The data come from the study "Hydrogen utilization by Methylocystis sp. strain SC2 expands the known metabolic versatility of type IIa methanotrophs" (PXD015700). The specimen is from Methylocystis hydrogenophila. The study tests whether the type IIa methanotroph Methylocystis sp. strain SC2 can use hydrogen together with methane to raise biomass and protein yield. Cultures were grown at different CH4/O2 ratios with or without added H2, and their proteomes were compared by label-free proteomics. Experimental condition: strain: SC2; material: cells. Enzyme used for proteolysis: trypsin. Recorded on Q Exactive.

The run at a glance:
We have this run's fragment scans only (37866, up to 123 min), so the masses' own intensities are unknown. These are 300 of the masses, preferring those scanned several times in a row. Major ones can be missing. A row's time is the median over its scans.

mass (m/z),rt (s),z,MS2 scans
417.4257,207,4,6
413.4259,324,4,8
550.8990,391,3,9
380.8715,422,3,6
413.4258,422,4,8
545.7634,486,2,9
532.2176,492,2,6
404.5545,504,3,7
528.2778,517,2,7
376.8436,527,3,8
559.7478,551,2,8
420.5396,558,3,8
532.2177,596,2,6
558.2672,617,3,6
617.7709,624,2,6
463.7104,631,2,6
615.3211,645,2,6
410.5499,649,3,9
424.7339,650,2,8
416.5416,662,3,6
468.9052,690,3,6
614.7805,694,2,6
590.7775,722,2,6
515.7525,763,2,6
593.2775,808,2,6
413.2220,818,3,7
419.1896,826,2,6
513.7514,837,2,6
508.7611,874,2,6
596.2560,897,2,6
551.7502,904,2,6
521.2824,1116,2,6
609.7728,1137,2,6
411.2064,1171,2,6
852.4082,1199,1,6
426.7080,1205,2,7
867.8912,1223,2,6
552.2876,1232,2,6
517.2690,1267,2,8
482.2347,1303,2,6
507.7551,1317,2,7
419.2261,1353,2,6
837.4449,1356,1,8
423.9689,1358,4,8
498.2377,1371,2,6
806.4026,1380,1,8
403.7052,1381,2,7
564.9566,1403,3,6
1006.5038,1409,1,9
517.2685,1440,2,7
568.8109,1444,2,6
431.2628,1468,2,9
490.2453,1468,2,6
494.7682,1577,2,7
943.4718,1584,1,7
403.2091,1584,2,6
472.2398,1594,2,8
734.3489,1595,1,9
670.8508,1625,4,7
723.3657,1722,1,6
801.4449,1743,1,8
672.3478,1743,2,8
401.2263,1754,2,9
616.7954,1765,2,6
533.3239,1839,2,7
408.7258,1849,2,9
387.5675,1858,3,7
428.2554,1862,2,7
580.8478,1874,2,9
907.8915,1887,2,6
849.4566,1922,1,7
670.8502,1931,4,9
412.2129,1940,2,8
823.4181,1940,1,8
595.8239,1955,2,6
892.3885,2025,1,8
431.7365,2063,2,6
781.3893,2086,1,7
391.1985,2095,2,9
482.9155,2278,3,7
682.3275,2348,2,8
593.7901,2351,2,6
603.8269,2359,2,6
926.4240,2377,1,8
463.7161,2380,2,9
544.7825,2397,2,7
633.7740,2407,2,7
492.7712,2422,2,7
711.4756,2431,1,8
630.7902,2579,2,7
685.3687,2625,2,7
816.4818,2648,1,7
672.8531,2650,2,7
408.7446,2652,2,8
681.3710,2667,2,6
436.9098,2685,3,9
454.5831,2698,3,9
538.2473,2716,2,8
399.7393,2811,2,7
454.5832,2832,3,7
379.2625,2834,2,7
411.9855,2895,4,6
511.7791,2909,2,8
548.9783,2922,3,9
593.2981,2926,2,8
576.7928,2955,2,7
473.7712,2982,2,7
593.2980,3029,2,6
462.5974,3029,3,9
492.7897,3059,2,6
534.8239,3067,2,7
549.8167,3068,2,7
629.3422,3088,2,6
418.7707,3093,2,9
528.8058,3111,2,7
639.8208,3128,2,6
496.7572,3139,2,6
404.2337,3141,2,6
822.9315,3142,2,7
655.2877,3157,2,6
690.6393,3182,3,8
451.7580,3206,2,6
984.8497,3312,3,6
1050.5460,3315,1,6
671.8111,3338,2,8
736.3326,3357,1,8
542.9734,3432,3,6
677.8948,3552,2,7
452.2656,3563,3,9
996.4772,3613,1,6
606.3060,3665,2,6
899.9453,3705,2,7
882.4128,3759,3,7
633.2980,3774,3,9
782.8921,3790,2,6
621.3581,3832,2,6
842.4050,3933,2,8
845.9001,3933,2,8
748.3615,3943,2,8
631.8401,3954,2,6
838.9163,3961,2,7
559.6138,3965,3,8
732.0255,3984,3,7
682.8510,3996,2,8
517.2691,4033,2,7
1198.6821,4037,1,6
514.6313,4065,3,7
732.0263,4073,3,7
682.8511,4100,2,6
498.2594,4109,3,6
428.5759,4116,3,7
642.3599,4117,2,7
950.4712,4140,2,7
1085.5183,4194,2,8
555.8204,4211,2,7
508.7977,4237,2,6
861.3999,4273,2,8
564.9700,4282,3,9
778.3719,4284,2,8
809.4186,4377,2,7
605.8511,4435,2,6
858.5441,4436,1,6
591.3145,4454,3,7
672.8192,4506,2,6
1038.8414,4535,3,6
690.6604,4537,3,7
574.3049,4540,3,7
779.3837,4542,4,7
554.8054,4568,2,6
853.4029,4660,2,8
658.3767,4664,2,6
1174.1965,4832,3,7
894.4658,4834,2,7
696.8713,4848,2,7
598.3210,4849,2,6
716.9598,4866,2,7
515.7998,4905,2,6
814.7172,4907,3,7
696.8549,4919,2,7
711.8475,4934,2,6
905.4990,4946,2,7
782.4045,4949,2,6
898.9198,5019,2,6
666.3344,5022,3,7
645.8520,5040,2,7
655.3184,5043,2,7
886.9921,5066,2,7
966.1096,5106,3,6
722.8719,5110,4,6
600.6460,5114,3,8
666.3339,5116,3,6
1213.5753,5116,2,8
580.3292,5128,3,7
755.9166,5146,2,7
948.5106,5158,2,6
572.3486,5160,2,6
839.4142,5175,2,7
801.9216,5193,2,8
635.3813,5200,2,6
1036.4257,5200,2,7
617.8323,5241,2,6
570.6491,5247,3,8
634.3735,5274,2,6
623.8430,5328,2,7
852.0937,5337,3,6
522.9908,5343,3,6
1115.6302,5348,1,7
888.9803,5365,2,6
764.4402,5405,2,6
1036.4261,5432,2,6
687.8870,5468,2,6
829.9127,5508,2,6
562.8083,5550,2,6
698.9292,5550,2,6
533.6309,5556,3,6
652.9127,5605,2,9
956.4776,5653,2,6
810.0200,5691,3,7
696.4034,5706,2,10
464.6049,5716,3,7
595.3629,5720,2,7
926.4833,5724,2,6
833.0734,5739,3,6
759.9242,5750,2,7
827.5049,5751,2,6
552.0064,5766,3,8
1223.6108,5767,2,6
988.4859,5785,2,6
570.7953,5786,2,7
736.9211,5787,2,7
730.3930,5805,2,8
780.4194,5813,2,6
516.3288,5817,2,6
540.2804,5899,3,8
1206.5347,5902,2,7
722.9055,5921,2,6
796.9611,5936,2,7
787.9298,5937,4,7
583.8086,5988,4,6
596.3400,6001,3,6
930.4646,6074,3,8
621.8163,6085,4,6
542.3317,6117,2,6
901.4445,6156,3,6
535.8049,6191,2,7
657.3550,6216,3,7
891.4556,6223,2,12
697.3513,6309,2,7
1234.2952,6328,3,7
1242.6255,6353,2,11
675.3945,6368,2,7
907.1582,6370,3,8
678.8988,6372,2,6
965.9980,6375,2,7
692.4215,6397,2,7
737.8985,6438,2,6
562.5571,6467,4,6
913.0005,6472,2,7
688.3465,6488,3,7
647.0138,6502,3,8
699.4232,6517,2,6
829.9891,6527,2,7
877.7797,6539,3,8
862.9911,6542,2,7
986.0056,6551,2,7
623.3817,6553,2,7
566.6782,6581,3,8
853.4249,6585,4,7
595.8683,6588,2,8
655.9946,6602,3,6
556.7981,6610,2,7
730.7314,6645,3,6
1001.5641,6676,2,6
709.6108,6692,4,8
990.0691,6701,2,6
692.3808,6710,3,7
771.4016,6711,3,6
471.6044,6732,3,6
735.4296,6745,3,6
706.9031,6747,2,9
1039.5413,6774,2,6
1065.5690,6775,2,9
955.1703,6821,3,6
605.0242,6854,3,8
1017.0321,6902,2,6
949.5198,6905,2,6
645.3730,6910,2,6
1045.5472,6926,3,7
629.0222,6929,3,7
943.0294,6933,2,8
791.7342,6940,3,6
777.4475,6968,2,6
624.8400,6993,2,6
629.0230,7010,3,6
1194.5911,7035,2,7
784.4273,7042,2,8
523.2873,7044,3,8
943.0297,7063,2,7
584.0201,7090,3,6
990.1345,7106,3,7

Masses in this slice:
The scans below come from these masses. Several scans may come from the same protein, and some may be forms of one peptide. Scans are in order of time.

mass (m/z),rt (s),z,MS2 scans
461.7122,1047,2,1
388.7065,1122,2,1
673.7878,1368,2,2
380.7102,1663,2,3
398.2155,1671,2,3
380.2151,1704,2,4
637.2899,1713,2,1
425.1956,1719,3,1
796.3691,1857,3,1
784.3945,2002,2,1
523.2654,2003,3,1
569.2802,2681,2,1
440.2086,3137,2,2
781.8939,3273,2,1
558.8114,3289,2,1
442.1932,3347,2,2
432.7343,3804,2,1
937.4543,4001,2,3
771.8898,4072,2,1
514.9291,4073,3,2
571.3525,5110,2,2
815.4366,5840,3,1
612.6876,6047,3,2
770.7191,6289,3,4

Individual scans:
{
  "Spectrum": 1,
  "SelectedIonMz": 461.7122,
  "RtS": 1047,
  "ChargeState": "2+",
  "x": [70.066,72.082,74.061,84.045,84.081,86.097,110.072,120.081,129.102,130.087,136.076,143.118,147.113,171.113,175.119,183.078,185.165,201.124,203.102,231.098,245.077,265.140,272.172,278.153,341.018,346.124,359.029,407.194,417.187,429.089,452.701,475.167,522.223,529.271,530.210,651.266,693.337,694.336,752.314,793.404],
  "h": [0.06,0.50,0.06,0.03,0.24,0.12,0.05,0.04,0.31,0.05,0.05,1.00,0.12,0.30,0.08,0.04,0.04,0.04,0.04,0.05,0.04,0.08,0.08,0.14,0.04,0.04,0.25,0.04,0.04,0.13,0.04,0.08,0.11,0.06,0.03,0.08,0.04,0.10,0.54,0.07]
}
Matched peaks:
72.082 Imm-V
74.061 Imm-T
84.045 Imm-E-H2O
84.081 Imm-K-NH3
129.102 y1-H2O
130.087 y1-NH3
143.118 a2
147.113 y1
171.113 b2
201.124 internal VT
203.102 internal TE-CO
231.098 internal TE
245.077 internal ED
278.153 y2
346.124 internal TED
407.194 y3
417.187 y7-H2O++
475.167 internal TEDE
522.223 y4
651.266 y5
752.314 y6
Likeliest peptide: AVTEDEMK
Est. probability: 99%
Could also be: none found

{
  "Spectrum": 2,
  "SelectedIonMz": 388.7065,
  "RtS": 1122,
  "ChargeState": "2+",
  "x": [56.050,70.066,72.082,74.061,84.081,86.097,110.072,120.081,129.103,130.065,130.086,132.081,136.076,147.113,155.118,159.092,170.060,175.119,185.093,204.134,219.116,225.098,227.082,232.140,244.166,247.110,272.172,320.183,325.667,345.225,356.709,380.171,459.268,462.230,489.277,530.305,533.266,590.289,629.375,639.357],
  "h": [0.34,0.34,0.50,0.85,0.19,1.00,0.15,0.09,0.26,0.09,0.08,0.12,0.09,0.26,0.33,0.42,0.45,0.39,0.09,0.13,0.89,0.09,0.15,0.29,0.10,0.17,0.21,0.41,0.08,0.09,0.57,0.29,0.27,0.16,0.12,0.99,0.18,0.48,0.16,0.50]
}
Matched peaks:
72.082 Imm-V
86.097 Imm-L/I
175.119 y1
219.116 a2
232.140 y2
247.110 b2
345.225 y3
356.709 precursor-CH4SO++
459.268 y4
530.305 y5
629.375 y6
Likeliest peptide: M(+15.99)VANIGR
Est. probability: 99%
Could also be: none found

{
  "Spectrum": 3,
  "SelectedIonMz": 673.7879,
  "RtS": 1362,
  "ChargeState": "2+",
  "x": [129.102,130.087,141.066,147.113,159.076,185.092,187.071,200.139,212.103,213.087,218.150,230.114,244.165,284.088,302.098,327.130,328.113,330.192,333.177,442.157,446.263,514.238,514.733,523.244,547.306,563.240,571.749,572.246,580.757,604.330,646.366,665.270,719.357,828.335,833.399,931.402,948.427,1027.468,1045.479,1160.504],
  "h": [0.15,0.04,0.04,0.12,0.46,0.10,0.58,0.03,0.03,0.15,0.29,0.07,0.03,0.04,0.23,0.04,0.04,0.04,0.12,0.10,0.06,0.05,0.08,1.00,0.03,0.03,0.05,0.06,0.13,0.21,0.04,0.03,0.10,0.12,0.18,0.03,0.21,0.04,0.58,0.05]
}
Matched peaks:
129.102 y1-H2O
130.087 y1-NH3
147.113 y1
159.076 a2
185.092 internal DP-CO
187.071 b2
200.139 y2-H2O
213.087 internal DP
218.150 y2
284.088 b3-H2O
302.098 b3
327.130 internal PDN
328.113 internal DPD
333.177 y3
442.157 internal DPDN
446.263 y4
514.238 y10-H2O++
514.733 y10-NH3++
523.244 y10++
547.306 y5
571.749 y11-H2O++
572.246 y11-NH3++
580.757 y11++
604.330 y6
665.270 precursor-NH3++
719.357 y7
833.399 y8
931.402 y9-NH3
948.427 y9
1027.468 y10-H2O
1045.479 y10
1160.504 y11
Likeliest peptide: DADPDNDGTLDAK
Est. probability: 99%
Could also be: none found

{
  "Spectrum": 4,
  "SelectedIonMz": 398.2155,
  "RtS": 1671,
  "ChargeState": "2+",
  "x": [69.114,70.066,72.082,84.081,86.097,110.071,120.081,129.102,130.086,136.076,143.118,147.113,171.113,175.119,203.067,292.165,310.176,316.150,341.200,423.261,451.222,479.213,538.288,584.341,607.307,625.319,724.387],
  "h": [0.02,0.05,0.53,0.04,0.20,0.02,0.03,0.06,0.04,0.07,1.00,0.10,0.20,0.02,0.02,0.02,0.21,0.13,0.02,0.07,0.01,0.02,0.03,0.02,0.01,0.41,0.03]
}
Matched peaks:
72.082 Imm-V
84.081 Imm-K-NH3
86.097 Imm-L/I
129.102 y1-H2O
130.086 y1-NH3
136.076 Imm-Y
143.118 a2
147.113 y1
171.113 b2
203.067 internal SD
292.165 y2-H2O
310.176 y2
316.150 internal SDI
423.261 y3
479.213 internal SDIY
538.288 y4
607.307 y5-H2O
625.319 y5
724.387 y6
Likeliest peptide: AVSDIYK
Est. probability: 99%
Could also be: none found

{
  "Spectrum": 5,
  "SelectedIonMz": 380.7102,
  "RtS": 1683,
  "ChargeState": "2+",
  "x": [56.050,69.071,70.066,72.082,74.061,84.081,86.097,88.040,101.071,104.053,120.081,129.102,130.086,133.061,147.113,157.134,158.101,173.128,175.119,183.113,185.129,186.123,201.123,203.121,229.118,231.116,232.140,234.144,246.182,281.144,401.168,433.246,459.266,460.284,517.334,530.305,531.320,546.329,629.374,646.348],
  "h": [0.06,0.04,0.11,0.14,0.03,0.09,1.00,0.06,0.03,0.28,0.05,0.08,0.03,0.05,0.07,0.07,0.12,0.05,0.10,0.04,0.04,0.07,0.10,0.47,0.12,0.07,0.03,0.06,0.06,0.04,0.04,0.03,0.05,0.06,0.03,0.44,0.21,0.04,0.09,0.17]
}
Against scan 2, this peptide measures about 15.99 Da lighter. The peaks in common include scan 2's y1, y2, y4, y5 and y6. Shifted by that mass: that scan's b2 to 231.116.
Matched peaks:
72.082 Imm-V
86.097 Imm-L/I
104.053 Imm-M
175.119 y1
203.121 a2
231.116 b2
232.140 y2
459.266 y4
530.305 y5
629.374 y6
Likeliest peptide: MVANIGR
Est. probability: 95%
Could also be: none found

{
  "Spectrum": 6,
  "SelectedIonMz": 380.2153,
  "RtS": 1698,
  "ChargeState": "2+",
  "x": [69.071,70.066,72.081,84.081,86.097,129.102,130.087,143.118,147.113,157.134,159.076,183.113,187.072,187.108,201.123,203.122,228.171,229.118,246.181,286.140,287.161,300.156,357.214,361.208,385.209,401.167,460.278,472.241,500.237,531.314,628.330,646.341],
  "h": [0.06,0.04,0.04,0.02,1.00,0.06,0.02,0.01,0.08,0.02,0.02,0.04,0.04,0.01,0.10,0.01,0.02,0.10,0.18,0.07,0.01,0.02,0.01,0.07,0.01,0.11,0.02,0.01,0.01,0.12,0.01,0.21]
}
Matched peaks:
72.081 Imm-V
84.081 Imm-K-NH3
86.097 Imm-L/I
129.102 y1-H2O
130.087 y1-NH3
147.113 y1
159.076 internal DA-CO
187.072 internal DA
201.123 a2
228.171 y2-H2O
229.118 b2
246.181 y2
286.140 internal DAV
300.156 b3
361.208 y3
385.209 internal AVDV
401.167 internal DAVD
460.278 y4
531.314 y5
628.330 y6-H2O
646.341 y6
Likeliest peptide: IDAVDVK
Est. probability: 99%
Could also be: none found

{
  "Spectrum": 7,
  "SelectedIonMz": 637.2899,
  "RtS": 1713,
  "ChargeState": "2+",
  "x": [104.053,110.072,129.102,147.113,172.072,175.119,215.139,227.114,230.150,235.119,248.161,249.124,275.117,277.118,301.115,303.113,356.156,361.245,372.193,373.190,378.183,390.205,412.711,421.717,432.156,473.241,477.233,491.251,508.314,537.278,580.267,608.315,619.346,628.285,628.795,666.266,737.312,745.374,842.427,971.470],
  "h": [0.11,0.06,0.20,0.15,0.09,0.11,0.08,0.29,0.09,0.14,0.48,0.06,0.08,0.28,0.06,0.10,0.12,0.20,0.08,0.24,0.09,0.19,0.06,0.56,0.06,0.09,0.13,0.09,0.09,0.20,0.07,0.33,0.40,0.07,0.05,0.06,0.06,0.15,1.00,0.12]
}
Matched peaks:
104.053 Imm-M
110.072 Imm-H
172.072 b3
175.119 y1
235.119 internal PH
275.117 a4
303.113 b4
373.190 y7++
412.711 y8-H2O++
421.717 y8++
432.156 b5
477.233 y9-H2O++
537.278 y5
580.267 y11++
608.315 y6
628.285 precursor-H2O++
666.266 b7
745.374 y7
842.427 y8
971.470 y9
Likeliest peptide: GGGMEPHAFSGAR
Est. probability: 99%
Could also be: none found

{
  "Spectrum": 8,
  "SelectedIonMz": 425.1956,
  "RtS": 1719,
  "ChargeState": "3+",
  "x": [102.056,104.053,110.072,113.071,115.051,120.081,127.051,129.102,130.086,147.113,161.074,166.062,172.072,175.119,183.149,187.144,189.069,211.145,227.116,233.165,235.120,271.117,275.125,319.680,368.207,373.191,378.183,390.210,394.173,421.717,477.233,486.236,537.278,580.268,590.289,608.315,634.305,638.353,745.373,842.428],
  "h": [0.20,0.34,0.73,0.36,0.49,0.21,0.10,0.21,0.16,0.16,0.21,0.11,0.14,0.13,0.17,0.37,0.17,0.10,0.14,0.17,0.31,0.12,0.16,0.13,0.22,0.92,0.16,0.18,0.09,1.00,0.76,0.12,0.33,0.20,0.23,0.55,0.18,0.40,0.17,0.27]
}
The same neutral mass as scan 7, at another charge and at about the same time. The peaks in common include that scan's y1, y5, y6, y7, y7++, y8, y8++ and y11++.
Matched peaks:
102.056 Imm-E
104.053 Imm-M
110.072 Imm-H
115.051 b2
120.081 Imm-F
161.074 internal GM-CO
172.072 b3
175.119 y1
189.069 internal GM
235.120 internal PH
373.191 y7++
390.210 y4
421.717 y8++
477.233 y9-H2O++
486.236 y9++
537.278 y5
580.268 y11++
608.315 y6
745.373 y7
842.428 y8
Likeliest peptide: GGGMEPHAFSGAR
Est. probability: 99%
Could also be: none found

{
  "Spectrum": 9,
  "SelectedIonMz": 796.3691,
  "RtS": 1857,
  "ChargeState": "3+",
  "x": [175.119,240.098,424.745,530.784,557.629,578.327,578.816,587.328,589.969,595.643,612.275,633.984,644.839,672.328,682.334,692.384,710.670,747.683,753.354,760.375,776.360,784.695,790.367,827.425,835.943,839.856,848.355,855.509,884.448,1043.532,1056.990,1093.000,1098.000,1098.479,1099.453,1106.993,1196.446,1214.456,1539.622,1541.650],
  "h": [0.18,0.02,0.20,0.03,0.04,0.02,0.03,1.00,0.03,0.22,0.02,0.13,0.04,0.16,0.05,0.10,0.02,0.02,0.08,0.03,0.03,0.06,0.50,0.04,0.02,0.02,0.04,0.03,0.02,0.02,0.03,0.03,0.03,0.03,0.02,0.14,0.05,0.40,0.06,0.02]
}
Matched peaks:
175.119 y1
240.098 b2-H2O
424.745 y7++
530.784 y9++
578.327 y10-H2O++
578.816 y10-NH3++
587.328 y10++
644.839 y11++
672.328 y17+++
692.384 y6
710.670 y18+++
753.354 y19+++
790.367 precursor-H2O+++
827.425 y14-NH3++
835.943 y14++
839.856 b14-NH3++
848.355 b14++
884.448 y15-NH3++
1043.532 y9-NH3
1056.990 y18-NH3++
1098.000 b19-H2O++
1098.479 b19-NH3++
1106.993 b19++
1196.446 b10-H2O
1214.456 b10
1539.622 b13
Likeliest peptide: EQDDDNPREDLPDRPVSPHR
Est. probability: 90%
Could also be: none found

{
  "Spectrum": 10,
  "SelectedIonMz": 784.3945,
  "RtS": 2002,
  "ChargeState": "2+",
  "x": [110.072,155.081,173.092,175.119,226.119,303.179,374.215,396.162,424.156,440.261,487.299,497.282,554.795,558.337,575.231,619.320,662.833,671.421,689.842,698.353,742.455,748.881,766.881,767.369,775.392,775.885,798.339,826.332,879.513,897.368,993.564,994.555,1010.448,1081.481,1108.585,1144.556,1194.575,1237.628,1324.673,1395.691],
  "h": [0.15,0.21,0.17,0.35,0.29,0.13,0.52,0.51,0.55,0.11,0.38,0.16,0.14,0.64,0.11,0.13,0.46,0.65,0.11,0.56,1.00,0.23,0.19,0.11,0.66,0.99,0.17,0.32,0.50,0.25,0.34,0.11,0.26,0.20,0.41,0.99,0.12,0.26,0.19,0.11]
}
Matched peaks:
110.072 Imm-H
155.081 b2-H2O
173.092 b2
175.119 y1
226.119 b3-H2O
303.179 y2
374.215 y3
440.261 y8++
487.299 y4
497.282 y9++
554.795 y10++
558.337 y5
575.231 b6
619.320 y11++
662.833 y12++
671.421 y6
689.842 y13-NH3++
698.353 y13++
742.455 y7
748.881 y14++
775.392 precursor-H2O++
775.885 precursor-NH3++
798.339 a8
826.332 b8
879.513 y8
897.368 b9
993.564 y9
1010.448 b10
1081.481 b11
1108.585 y10
1194.575 b12
1237.628 y11
1324.673 y12
1395.691 y13
Likeliest peptide: ATASEDNHALALAQR
Est. probability: 99%
Could also be: none found

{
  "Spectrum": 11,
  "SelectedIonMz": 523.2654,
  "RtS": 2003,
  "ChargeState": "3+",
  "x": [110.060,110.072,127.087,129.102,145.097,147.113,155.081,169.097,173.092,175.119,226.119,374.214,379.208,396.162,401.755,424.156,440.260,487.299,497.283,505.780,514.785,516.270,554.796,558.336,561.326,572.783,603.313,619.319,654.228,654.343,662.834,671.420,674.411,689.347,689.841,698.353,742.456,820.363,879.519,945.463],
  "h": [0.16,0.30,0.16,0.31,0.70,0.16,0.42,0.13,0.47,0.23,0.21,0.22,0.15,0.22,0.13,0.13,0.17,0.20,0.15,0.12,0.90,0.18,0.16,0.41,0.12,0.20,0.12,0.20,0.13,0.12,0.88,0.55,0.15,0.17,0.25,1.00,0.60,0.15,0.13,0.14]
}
The same neutral mass as scan 10, at another charge and at about the same time. Recurring here: scan 10's y7, y8, y8++, y9++, y10++, y11++, y12++ and y13++.
Matched peaks:
110.072 Imm-H
145.097 a2
155.081 b2-H2O
173.092 b2
175.119 y1
226.119 b3-H2O
374.214 y3
440.260 y8++
487.299 y4
497.283 y9++
554.796 y10++
558.336 y5
619.319 y11++
662.834 y12++
671.420 y6
689.347 y13-H2O++
689.841 y13-NH3++
698.353 y13++
742.456 y7
879.519 y8
Likeliest peptide: ATASEDNHALALAQR
Est. probability: 99%
Could also be: none found

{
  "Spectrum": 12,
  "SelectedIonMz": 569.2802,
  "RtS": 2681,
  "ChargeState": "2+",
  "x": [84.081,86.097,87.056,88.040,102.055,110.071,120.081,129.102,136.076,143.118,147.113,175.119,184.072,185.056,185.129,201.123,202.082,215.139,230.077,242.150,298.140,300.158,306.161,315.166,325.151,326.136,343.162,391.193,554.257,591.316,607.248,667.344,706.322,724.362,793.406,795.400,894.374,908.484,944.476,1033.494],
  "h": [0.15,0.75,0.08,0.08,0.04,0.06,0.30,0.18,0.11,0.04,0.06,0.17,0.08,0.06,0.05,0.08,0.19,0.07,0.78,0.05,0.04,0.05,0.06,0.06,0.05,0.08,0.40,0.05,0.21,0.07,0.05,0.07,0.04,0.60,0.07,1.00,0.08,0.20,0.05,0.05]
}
Matched peaks: nothing assigned
Likeliest peptide: unidentified

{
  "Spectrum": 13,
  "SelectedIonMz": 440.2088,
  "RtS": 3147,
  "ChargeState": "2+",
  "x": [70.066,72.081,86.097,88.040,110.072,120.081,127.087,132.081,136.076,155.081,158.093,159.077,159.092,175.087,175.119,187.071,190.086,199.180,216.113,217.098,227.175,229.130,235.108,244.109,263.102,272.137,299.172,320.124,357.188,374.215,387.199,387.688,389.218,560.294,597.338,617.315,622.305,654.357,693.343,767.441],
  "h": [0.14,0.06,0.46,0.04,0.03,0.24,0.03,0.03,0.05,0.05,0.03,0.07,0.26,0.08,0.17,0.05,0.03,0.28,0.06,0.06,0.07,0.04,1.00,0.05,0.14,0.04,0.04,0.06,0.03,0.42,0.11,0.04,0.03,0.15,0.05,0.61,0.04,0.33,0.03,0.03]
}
Matched peaks: nothing assigned
Likeliest peptide: unassigned

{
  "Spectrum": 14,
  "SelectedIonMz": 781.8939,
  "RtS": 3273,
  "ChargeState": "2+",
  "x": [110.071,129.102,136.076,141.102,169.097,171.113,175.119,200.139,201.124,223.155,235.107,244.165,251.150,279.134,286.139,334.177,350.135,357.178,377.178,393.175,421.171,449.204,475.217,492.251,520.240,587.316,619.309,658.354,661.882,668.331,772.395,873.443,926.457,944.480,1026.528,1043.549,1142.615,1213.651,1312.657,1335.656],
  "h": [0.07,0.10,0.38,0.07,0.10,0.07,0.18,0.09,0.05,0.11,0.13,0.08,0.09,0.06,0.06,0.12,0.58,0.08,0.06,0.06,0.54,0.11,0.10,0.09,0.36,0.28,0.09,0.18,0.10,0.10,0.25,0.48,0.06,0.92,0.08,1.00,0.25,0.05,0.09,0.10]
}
Matched peaks: nothing assigned
Likeliest peptide: not identified

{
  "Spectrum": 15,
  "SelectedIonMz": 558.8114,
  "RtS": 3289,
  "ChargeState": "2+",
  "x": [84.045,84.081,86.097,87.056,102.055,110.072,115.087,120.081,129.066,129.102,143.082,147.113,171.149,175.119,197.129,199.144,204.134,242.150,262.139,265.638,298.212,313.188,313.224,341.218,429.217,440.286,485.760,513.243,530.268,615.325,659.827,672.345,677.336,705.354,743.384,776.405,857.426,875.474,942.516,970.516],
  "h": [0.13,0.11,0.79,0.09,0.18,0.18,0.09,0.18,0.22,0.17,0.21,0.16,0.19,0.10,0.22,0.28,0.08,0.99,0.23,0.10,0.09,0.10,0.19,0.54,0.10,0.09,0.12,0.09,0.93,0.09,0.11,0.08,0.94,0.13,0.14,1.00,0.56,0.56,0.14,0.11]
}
Matched peaks:
87.056 Imm-N
115.087 a2
120.081 Imm-F
143.082 b2
171.149 internal VV-CO
175.119 y1
199.144 internal VV
242.150 b3
265.638 y5++
298.212 internal VVV
313.224 a4
341.218 b4
440.286 b5
513.243 y5-NH3
530.268 y5
677.336 y6
776.405 y7
875.474 y8
Likeliest peptide: AAVVVFPGSNR
Est. probability: 99%
Could also be: none found

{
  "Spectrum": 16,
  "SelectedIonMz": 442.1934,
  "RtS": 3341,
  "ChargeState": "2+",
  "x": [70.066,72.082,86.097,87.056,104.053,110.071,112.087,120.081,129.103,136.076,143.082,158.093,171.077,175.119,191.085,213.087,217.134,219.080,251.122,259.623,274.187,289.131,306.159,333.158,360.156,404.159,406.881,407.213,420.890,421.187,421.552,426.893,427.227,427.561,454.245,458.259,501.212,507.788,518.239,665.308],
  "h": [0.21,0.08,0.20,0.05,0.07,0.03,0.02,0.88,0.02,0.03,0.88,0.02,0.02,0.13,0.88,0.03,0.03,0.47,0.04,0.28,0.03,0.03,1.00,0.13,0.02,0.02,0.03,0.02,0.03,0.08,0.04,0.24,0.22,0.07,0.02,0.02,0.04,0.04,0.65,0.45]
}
Matched peaks:
70.066 Imm-P
104.053 Imm-M
112.087 Imm-R-NH3
120.081 Imm-F
158.093 y1-NH3
175.119 y1
191.085 a2
213.087 internal PD
219.080 b2
259.623 y4++
289.131 y2-NH3
306.159 y2
333.158 y5++
360.156 internal FPD
404.159 y3-NH3
421.187 y3
501.212 y4-NH3
518.239 y4
665.308 y5
Likeliest peptide: SMFPDMR
Est. probability: 99%
Could also be: none found

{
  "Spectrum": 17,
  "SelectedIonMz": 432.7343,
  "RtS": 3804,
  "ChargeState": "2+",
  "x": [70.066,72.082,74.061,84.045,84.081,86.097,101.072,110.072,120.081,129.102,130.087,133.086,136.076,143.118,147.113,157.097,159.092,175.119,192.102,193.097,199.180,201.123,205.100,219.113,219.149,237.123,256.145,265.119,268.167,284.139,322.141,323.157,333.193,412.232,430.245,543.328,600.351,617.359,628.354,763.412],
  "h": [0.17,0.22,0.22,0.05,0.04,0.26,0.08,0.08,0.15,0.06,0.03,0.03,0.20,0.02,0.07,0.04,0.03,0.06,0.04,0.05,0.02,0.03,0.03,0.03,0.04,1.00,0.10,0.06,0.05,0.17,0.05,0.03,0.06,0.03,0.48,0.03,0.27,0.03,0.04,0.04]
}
Matched peaks:
70.066 Imm-P
74.061 a1
84.081 Imm-K-NH3
86.097 Imm-L/I
129.102 y1-H2O
130.087 y1-NH3
136.076 Imm-Y
147.113 y1
159.092 Imm-W
237.123 a2
256.145 internal PW-CO
265.119 b2
268.167 internal GLP
284.139 internal PW
322.141 b3
333.193 y2
412.232 y3-H2O
430.245 y3
543.328 y4
600.351 y5
763.412 y6
Likeliest peptide: TYGLPWK
Est. probability: 99%
Could also be: none found

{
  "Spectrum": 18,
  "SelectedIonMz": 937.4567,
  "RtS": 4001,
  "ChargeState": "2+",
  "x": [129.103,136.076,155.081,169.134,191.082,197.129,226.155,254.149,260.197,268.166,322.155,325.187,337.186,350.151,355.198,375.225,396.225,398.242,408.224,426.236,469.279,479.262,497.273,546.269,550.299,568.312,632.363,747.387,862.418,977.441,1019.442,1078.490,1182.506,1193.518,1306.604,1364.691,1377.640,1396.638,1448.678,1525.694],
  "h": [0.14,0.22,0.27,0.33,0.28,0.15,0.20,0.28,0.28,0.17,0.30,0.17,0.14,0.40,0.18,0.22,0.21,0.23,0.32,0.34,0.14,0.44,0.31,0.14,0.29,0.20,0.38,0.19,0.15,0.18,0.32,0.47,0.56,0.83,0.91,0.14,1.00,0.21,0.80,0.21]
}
Matched peaks:
129.103 y1-H2O
155.081 b2-H2O
169.134 internal PV-CO
197.129 internal PV
254.149 internal GPV
260.197 y2
268.166 internal PVA
325.187 internal GPVA
355.198 internal TGPV
375.225 y3
398.242 a5
408.224 b5-H2O
426.236 b5
469.279 a6
479.262 b6-H2O
497.273 b6
550.299 b7-H2O
568.312 b7
632.363 y6
747.387 y7
862.418 y8
977.441 y9
1078.490 y10
1193.518 y11
1306.604 y12
1377.640 y13
1448.678 y14
Likeliest peptide: ATGPVAALDTDDDGTVDLK
Est. probability: 99%
Could also be: none found

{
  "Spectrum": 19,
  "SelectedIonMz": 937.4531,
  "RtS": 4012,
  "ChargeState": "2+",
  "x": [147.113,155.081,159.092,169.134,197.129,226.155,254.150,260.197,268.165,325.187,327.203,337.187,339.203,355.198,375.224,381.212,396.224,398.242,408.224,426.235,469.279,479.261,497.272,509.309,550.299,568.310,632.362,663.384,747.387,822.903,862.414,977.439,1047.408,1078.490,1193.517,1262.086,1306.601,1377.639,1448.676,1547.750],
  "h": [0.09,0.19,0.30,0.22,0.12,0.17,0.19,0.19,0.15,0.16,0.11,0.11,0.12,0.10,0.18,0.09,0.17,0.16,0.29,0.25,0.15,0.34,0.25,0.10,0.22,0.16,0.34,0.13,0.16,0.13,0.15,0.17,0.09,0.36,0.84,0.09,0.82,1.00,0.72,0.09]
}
Same precursor as scan 18 and at about the same time. Recurring here: that scan's y7, y8, y9, y10, y11, y12, y13 and y14.
Matched peaks:
147.113 y1
155.081 b2-H2O
169.134 internal PV-CO
197.129 internal PV
254.150 internal GPV
260.197 y2
268.165 internal PVA
325.187 internal GPVA
339.203 internal PVAA
355.198 internal TGPV
375.224 y3
398.242 a5
408.224 b5-H2O
426.235 b5
469.279 a6
479.261 b6-H2O
497.272 b6
550.299 b7-H2O
568.310 b7
632.362 y6
663.384 b8-H2O
747.387 y7
822.903 y16++
862.414 y8
977.439 y9
1078.490 y10
1193.517 y11
1306.601 y12
1377.639 y13
1448.676 y14
1547.750 y15
Likeliest peptide: ATGPVAALDTDDDGTVDLK
Est. probability: 99%
Could also be: none found

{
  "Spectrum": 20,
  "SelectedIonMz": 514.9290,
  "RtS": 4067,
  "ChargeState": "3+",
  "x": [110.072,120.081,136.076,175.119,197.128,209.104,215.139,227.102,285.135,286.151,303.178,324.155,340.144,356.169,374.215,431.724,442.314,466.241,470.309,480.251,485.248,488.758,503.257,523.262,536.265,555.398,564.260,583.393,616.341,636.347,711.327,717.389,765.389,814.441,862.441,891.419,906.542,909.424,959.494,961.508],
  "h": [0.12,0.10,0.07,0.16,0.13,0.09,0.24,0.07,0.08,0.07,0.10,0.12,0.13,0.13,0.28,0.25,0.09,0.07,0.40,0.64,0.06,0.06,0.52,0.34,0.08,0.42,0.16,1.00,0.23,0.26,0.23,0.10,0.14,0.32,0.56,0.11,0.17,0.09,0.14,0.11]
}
Matched peaks:
110.072 Imm-H
120.081 Imm-F
175.119 y1
215.139 a2
286.151 y2-NH3
303.178 y2
340.144 internal MAH
356.169 internal AHF
485.248 y4-H2O
503.257 y4
564.260 b5-H2O
616.341 y5
711.327 b6-H2O
717.389 y6
814.441 y7
909.424 b8-H2O
961.508 y8
Likeliest peptide: ELMAHFPTLAT(+27.99)QR
Est. probability: 85%
Could also be: none found

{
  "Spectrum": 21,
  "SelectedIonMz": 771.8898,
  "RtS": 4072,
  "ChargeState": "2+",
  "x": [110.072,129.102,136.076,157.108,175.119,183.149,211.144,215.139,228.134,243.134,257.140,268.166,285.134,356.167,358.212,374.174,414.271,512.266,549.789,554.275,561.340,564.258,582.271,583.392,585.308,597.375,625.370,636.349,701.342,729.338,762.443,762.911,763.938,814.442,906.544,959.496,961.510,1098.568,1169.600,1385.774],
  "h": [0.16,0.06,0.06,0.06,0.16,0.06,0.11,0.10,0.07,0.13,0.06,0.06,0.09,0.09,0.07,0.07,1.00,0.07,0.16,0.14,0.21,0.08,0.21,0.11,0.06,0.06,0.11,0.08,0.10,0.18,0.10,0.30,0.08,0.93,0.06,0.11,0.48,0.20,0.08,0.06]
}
Matched peaks:
110.072 Imm-H
157.108 y1-H2O
175.119 y1
215.139 a2
243.134 b2
257.140 internal HF-CO
285.134 internal HF
356.167 b3-H2O
374.174 b3
549.789 y9++
554.275 a5
564.258 b5-H2O
582.271 b5
585.308 y10++
701.342 a6
729.338 b6
814.442 y7
961.510 y8
1098.568 y9
1169.600 y10
Likeliest peptide: ELMAHFPT(+27.99)LATQR
Est. probability: 45%
Could also be: ELMAHFPTLAT(+27.99)QR (40%)
The doubt is over which residue is modified.

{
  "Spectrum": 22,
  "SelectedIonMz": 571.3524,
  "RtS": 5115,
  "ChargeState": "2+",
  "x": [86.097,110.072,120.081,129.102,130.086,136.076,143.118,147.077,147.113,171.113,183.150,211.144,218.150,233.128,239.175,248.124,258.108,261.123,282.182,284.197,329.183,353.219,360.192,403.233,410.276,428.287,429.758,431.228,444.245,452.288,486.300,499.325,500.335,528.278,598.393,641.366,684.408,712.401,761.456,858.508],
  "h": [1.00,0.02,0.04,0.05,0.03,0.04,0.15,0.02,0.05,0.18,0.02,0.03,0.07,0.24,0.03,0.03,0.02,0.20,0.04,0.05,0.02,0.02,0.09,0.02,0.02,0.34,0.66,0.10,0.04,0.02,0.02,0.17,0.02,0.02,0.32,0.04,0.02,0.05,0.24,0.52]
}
Matched peaks:
86.097 Imm-L/I
129.102 y1-H2O
130.086 y1-NH3
136.076 Imm-Y
143.118 a2
147.113 y1
171.113 b2
183.150 internal IP-CO
211.144 internal IP
218.150 y2
233.128 internal PY-CO
261.123 internal PY
282.182 internal APL
284.197 b3
353.219 internal APLA
360.192 internal PYV
410.276 y4-H2O
428.287 y4
429.758 y8++
431.228 internal PYVA
486.300 y9++
499.325 y5
528.278 internal PYVAP
598.393 y6
641.366 internal PYVAPL
761.456 y7
858.508 y8
Likeliest peptide: GLIPYVAPLAK
Est. probability: 99%
Could also be: none found

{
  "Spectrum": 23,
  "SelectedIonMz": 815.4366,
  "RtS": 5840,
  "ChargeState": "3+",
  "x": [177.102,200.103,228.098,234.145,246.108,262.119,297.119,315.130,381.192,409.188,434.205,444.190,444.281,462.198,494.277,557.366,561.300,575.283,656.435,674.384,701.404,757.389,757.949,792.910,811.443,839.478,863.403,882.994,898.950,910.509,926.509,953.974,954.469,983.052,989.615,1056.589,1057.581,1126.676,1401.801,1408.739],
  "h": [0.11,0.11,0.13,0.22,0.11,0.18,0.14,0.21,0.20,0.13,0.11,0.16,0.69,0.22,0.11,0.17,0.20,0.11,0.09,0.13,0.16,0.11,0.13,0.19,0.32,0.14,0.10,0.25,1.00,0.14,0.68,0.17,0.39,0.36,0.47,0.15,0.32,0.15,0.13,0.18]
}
Matched peaks:
228.098 b3-H2O
234.145 y2
246.108 b3
315.130 b4-H2O
444.281 y4
462.198 b5-H2O
557.366 y5
575.283 b6-H2O
656.435 y6
701.404 y12++
757.949 y13++
839.478 y14++
882.994 y15++
926.509 y16++
983.052 y17++
989.615 y9
1056.589 y18++
1126.676 y10
1401.801 y12
Likeliest peptide: SGTSFLSSYIFQHPHVVLPLSK
Est. probability: 99%
Could also be: none found
Another precursor seems to contribute: GFGFIQPDAGGQDVFVHISAVER [z=3] - b3 262.119, b4 409.188, y5 561.300, y6 674.384, y7 811.443, y8 910.509, y9 1057.581

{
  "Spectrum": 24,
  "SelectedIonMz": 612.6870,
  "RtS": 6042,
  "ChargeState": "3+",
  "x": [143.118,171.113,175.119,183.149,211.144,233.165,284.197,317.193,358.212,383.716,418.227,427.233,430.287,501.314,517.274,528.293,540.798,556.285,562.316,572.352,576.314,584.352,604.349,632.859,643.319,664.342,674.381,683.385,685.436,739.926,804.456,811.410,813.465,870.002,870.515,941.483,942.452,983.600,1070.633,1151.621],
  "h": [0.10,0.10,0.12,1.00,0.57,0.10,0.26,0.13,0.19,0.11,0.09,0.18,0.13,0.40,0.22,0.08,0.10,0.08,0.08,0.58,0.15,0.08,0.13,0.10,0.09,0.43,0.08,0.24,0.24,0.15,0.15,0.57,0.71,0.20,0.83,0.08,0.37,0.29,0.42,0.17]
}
Matched peaks: nothing assigned
Likeliest peptide: unassigned

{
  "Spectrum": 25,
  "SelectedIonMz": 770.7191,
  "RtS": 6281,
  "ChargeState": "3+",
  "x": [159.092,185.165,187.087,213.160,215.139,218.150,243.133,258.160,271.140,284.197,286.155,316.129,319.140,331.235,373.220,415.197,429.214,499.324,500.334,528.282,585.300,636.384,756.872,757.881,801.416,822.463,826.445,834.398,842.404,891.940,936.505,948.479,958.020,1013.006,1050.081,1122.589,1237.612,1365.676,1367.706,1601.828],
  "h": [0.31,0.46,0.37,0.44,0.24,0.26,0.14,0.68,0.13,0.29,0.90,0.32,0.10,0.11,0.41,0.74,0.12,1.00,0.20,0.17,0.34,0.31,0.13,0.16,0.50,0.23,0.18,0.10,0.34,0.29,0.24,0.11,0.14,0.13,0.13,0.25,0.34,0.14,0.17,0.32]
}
Matched peaks:
159.092 Imm-W
185.165 internal IV-CO
213.160 internal IV
215.139 internal EI-CO
218.150 y2
243.133 internal EI
258.160 a2
271.140 internal VGN
286.155 b2
316.129 internal WE
319.140 internal GNF
331.235 y3
415.197 b3
429.214 internal WEI
499.324 y5
528.282 b4
636.384 y6
756.872 y12++
822.463 y7
842.404 y14++
891.940 y15++
936.505 y8
948.479 y16++
1013.006 y17++
1122.589 y9
1237.612 y10
1365.676 y11
Likeliest peptide: VWEIVGNFQDWNWHPAIAK
Est. probability: 99%
Could also be: none found

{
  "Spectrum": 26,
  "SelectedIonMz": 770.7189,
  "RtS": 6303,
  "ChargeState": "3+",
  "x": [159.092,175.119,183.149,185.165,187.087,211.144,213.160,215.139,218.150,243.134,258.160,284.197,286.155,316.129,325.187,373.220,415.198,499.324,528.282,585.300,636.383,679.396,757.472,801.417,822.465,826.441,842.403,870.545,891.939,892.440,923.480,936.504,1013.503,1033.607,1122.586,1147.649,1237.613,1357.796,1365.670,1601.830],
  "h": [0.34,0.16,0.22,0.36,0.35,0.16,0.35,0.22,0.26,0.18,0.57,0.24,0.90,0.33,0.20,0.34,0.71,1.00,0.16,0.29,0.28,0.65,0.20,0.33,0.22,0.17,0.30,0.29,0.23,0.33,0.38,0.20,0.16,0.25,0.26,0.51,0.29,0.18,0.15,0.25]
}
The same precursor as scan 25 and at about the same time. Recurring here: scan 25's y6, y7, y8, y9, y10, y11, y14++ and y15++.
Matched peaks:
159.092 Imm-W
185.165 internal IV-CO
213.160 internal IV
215.139 internal EI-CO
218.150 y2
243.134 internal EI
258.160 a2
286.155 b2
316.129 internal WE
415.198 b3
499.324 y5
528.282 b4
636.383 y6
822.465 y7
842.403 y14++
891.939 y15++
892.440 y15++ isotope
936.504 y8
1122.586 y9
1237.613 y10
1365.670 y11
Likeliest peptide: VWEIVGNFQDWNWHPAIAK
Est. probability: 99%
Could also be: none found

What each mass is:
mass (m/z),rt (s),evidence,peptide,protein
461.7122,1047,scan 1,AVTEDEMK,TlpA family protein disulfide reductase (A0ABX6EKR2)
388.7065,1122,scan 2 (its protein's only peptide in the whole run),M(+15.99)VANIGR,DUF2892 domain-containing protein (A0A3G8M970) (rests on one peptide)
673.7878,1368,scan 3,DADPDNDGTLDAK,EF-hand domain-containing protein (A0ABX6EKA8)
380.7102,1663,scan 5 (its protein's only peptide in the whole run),MVANIGR,DUF2892 domain-containing protein (A0A3G8M970) (rests on one peptide)
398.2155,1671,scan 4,AVSDIYK,SRPBCC family protein (A0A3G8M9A3)
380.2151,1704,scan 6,IDAVDVK,SRPBCC family protein (A0A3G8M9A3)
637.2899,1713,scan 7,GGGMEPHAFSGAR,Sulfotransferase domain-containing protein (A0ABX6EKG1)
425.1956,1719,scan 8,GGGMEPHAFSGAR,Sulfotransferase domain-containing protein (A0ABX6EKG1)
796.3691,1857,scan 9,EQDDDNPREDLPDRPVSPHR,greA
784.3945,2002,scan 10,ATASEDNHALALAQR,greA
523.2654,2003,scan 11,ATASEDNHALALAQR,greA
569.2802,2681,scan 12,unknown,-
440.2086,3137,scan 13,unknown,-
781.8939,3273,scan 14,unknown,-
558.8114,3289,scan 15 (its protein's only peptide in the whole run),AAVVVFPGSNR,purQ (rests on one peptide)
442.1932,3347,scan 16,SMFPDMR,Sulfotransferase domain-containing protein (A0ABX6EKG1)
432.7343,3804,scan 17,TYGLPWK,TlpA family protein disulfide reductase (A0ABX6EKR2)
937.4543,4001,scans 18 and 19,ATGPVAALDTDDDGTVDLK,EF-hand domain-containing protein (A0ABX6EKA8)
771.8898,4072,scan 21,ELMAHFPT(+27.99)LATQR (site uncertain),a variant or close relative of Sulfotransferase domain-containing protein (A0ABX6EKG1)
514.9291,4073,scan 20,ELMAHFPTLAT(+27.99)QR,a variant or close relative of Sulfotransferase domain-containing protein (A0ABX6EKG1)
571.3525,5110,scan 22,GLIPYVAPLAK,greA
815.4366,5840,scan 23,SGTSFLSSYIFQHPHVVLPLSK,Sulfotransferase domain-containing protein (A0ABX6EKG1)
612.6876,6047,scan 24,unknown,-
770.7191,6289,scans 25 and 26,VWEIVGNFQDWNWHPAIAK,SRPBCC family protein (A0A3G8M9A3)

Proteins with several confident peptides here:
- Scans 1 and 17: 2 peptides of TlpA family protein disulfide reductase (F7D13_15530, A0ABX6EKR2, Methylocystis rosea). These scans cover residues 31-38 and 117-123 of its 189 residues.
- Scans 3, 18 and 19: 2 peptides of EF-hand domain-containing protein (F7D13_14925, A0ABX6EKA8, Methylocystis rosea). These scans cover residues 27-45 and 106-118 of its 133 residues.
- Scans 4, 6, 25 and 26: 3 peptides of SRPBCC family protein (EHO51_04230, A0A3G8M9A3, Methylocystis rosea). These scans cover residues 36-54, 95-101 and 150-156 of its 169 residues.
- Scans 7, 8, 16, 20, 21 and 23: 4 peptides of Sulfotransferase domain-containing protein (F7D13_10740, A0ABX6EKG1, Methylocystis rosea) or of its close relatives.
- Scans 9, 10, 11 and 22: 3 peptides of Transcription elongation factor GreA (greA, A0ABX6EJR4, Methylocystis rosea). These scans cover residues 8-27, 52-66 and 121-131 of its 155 residues.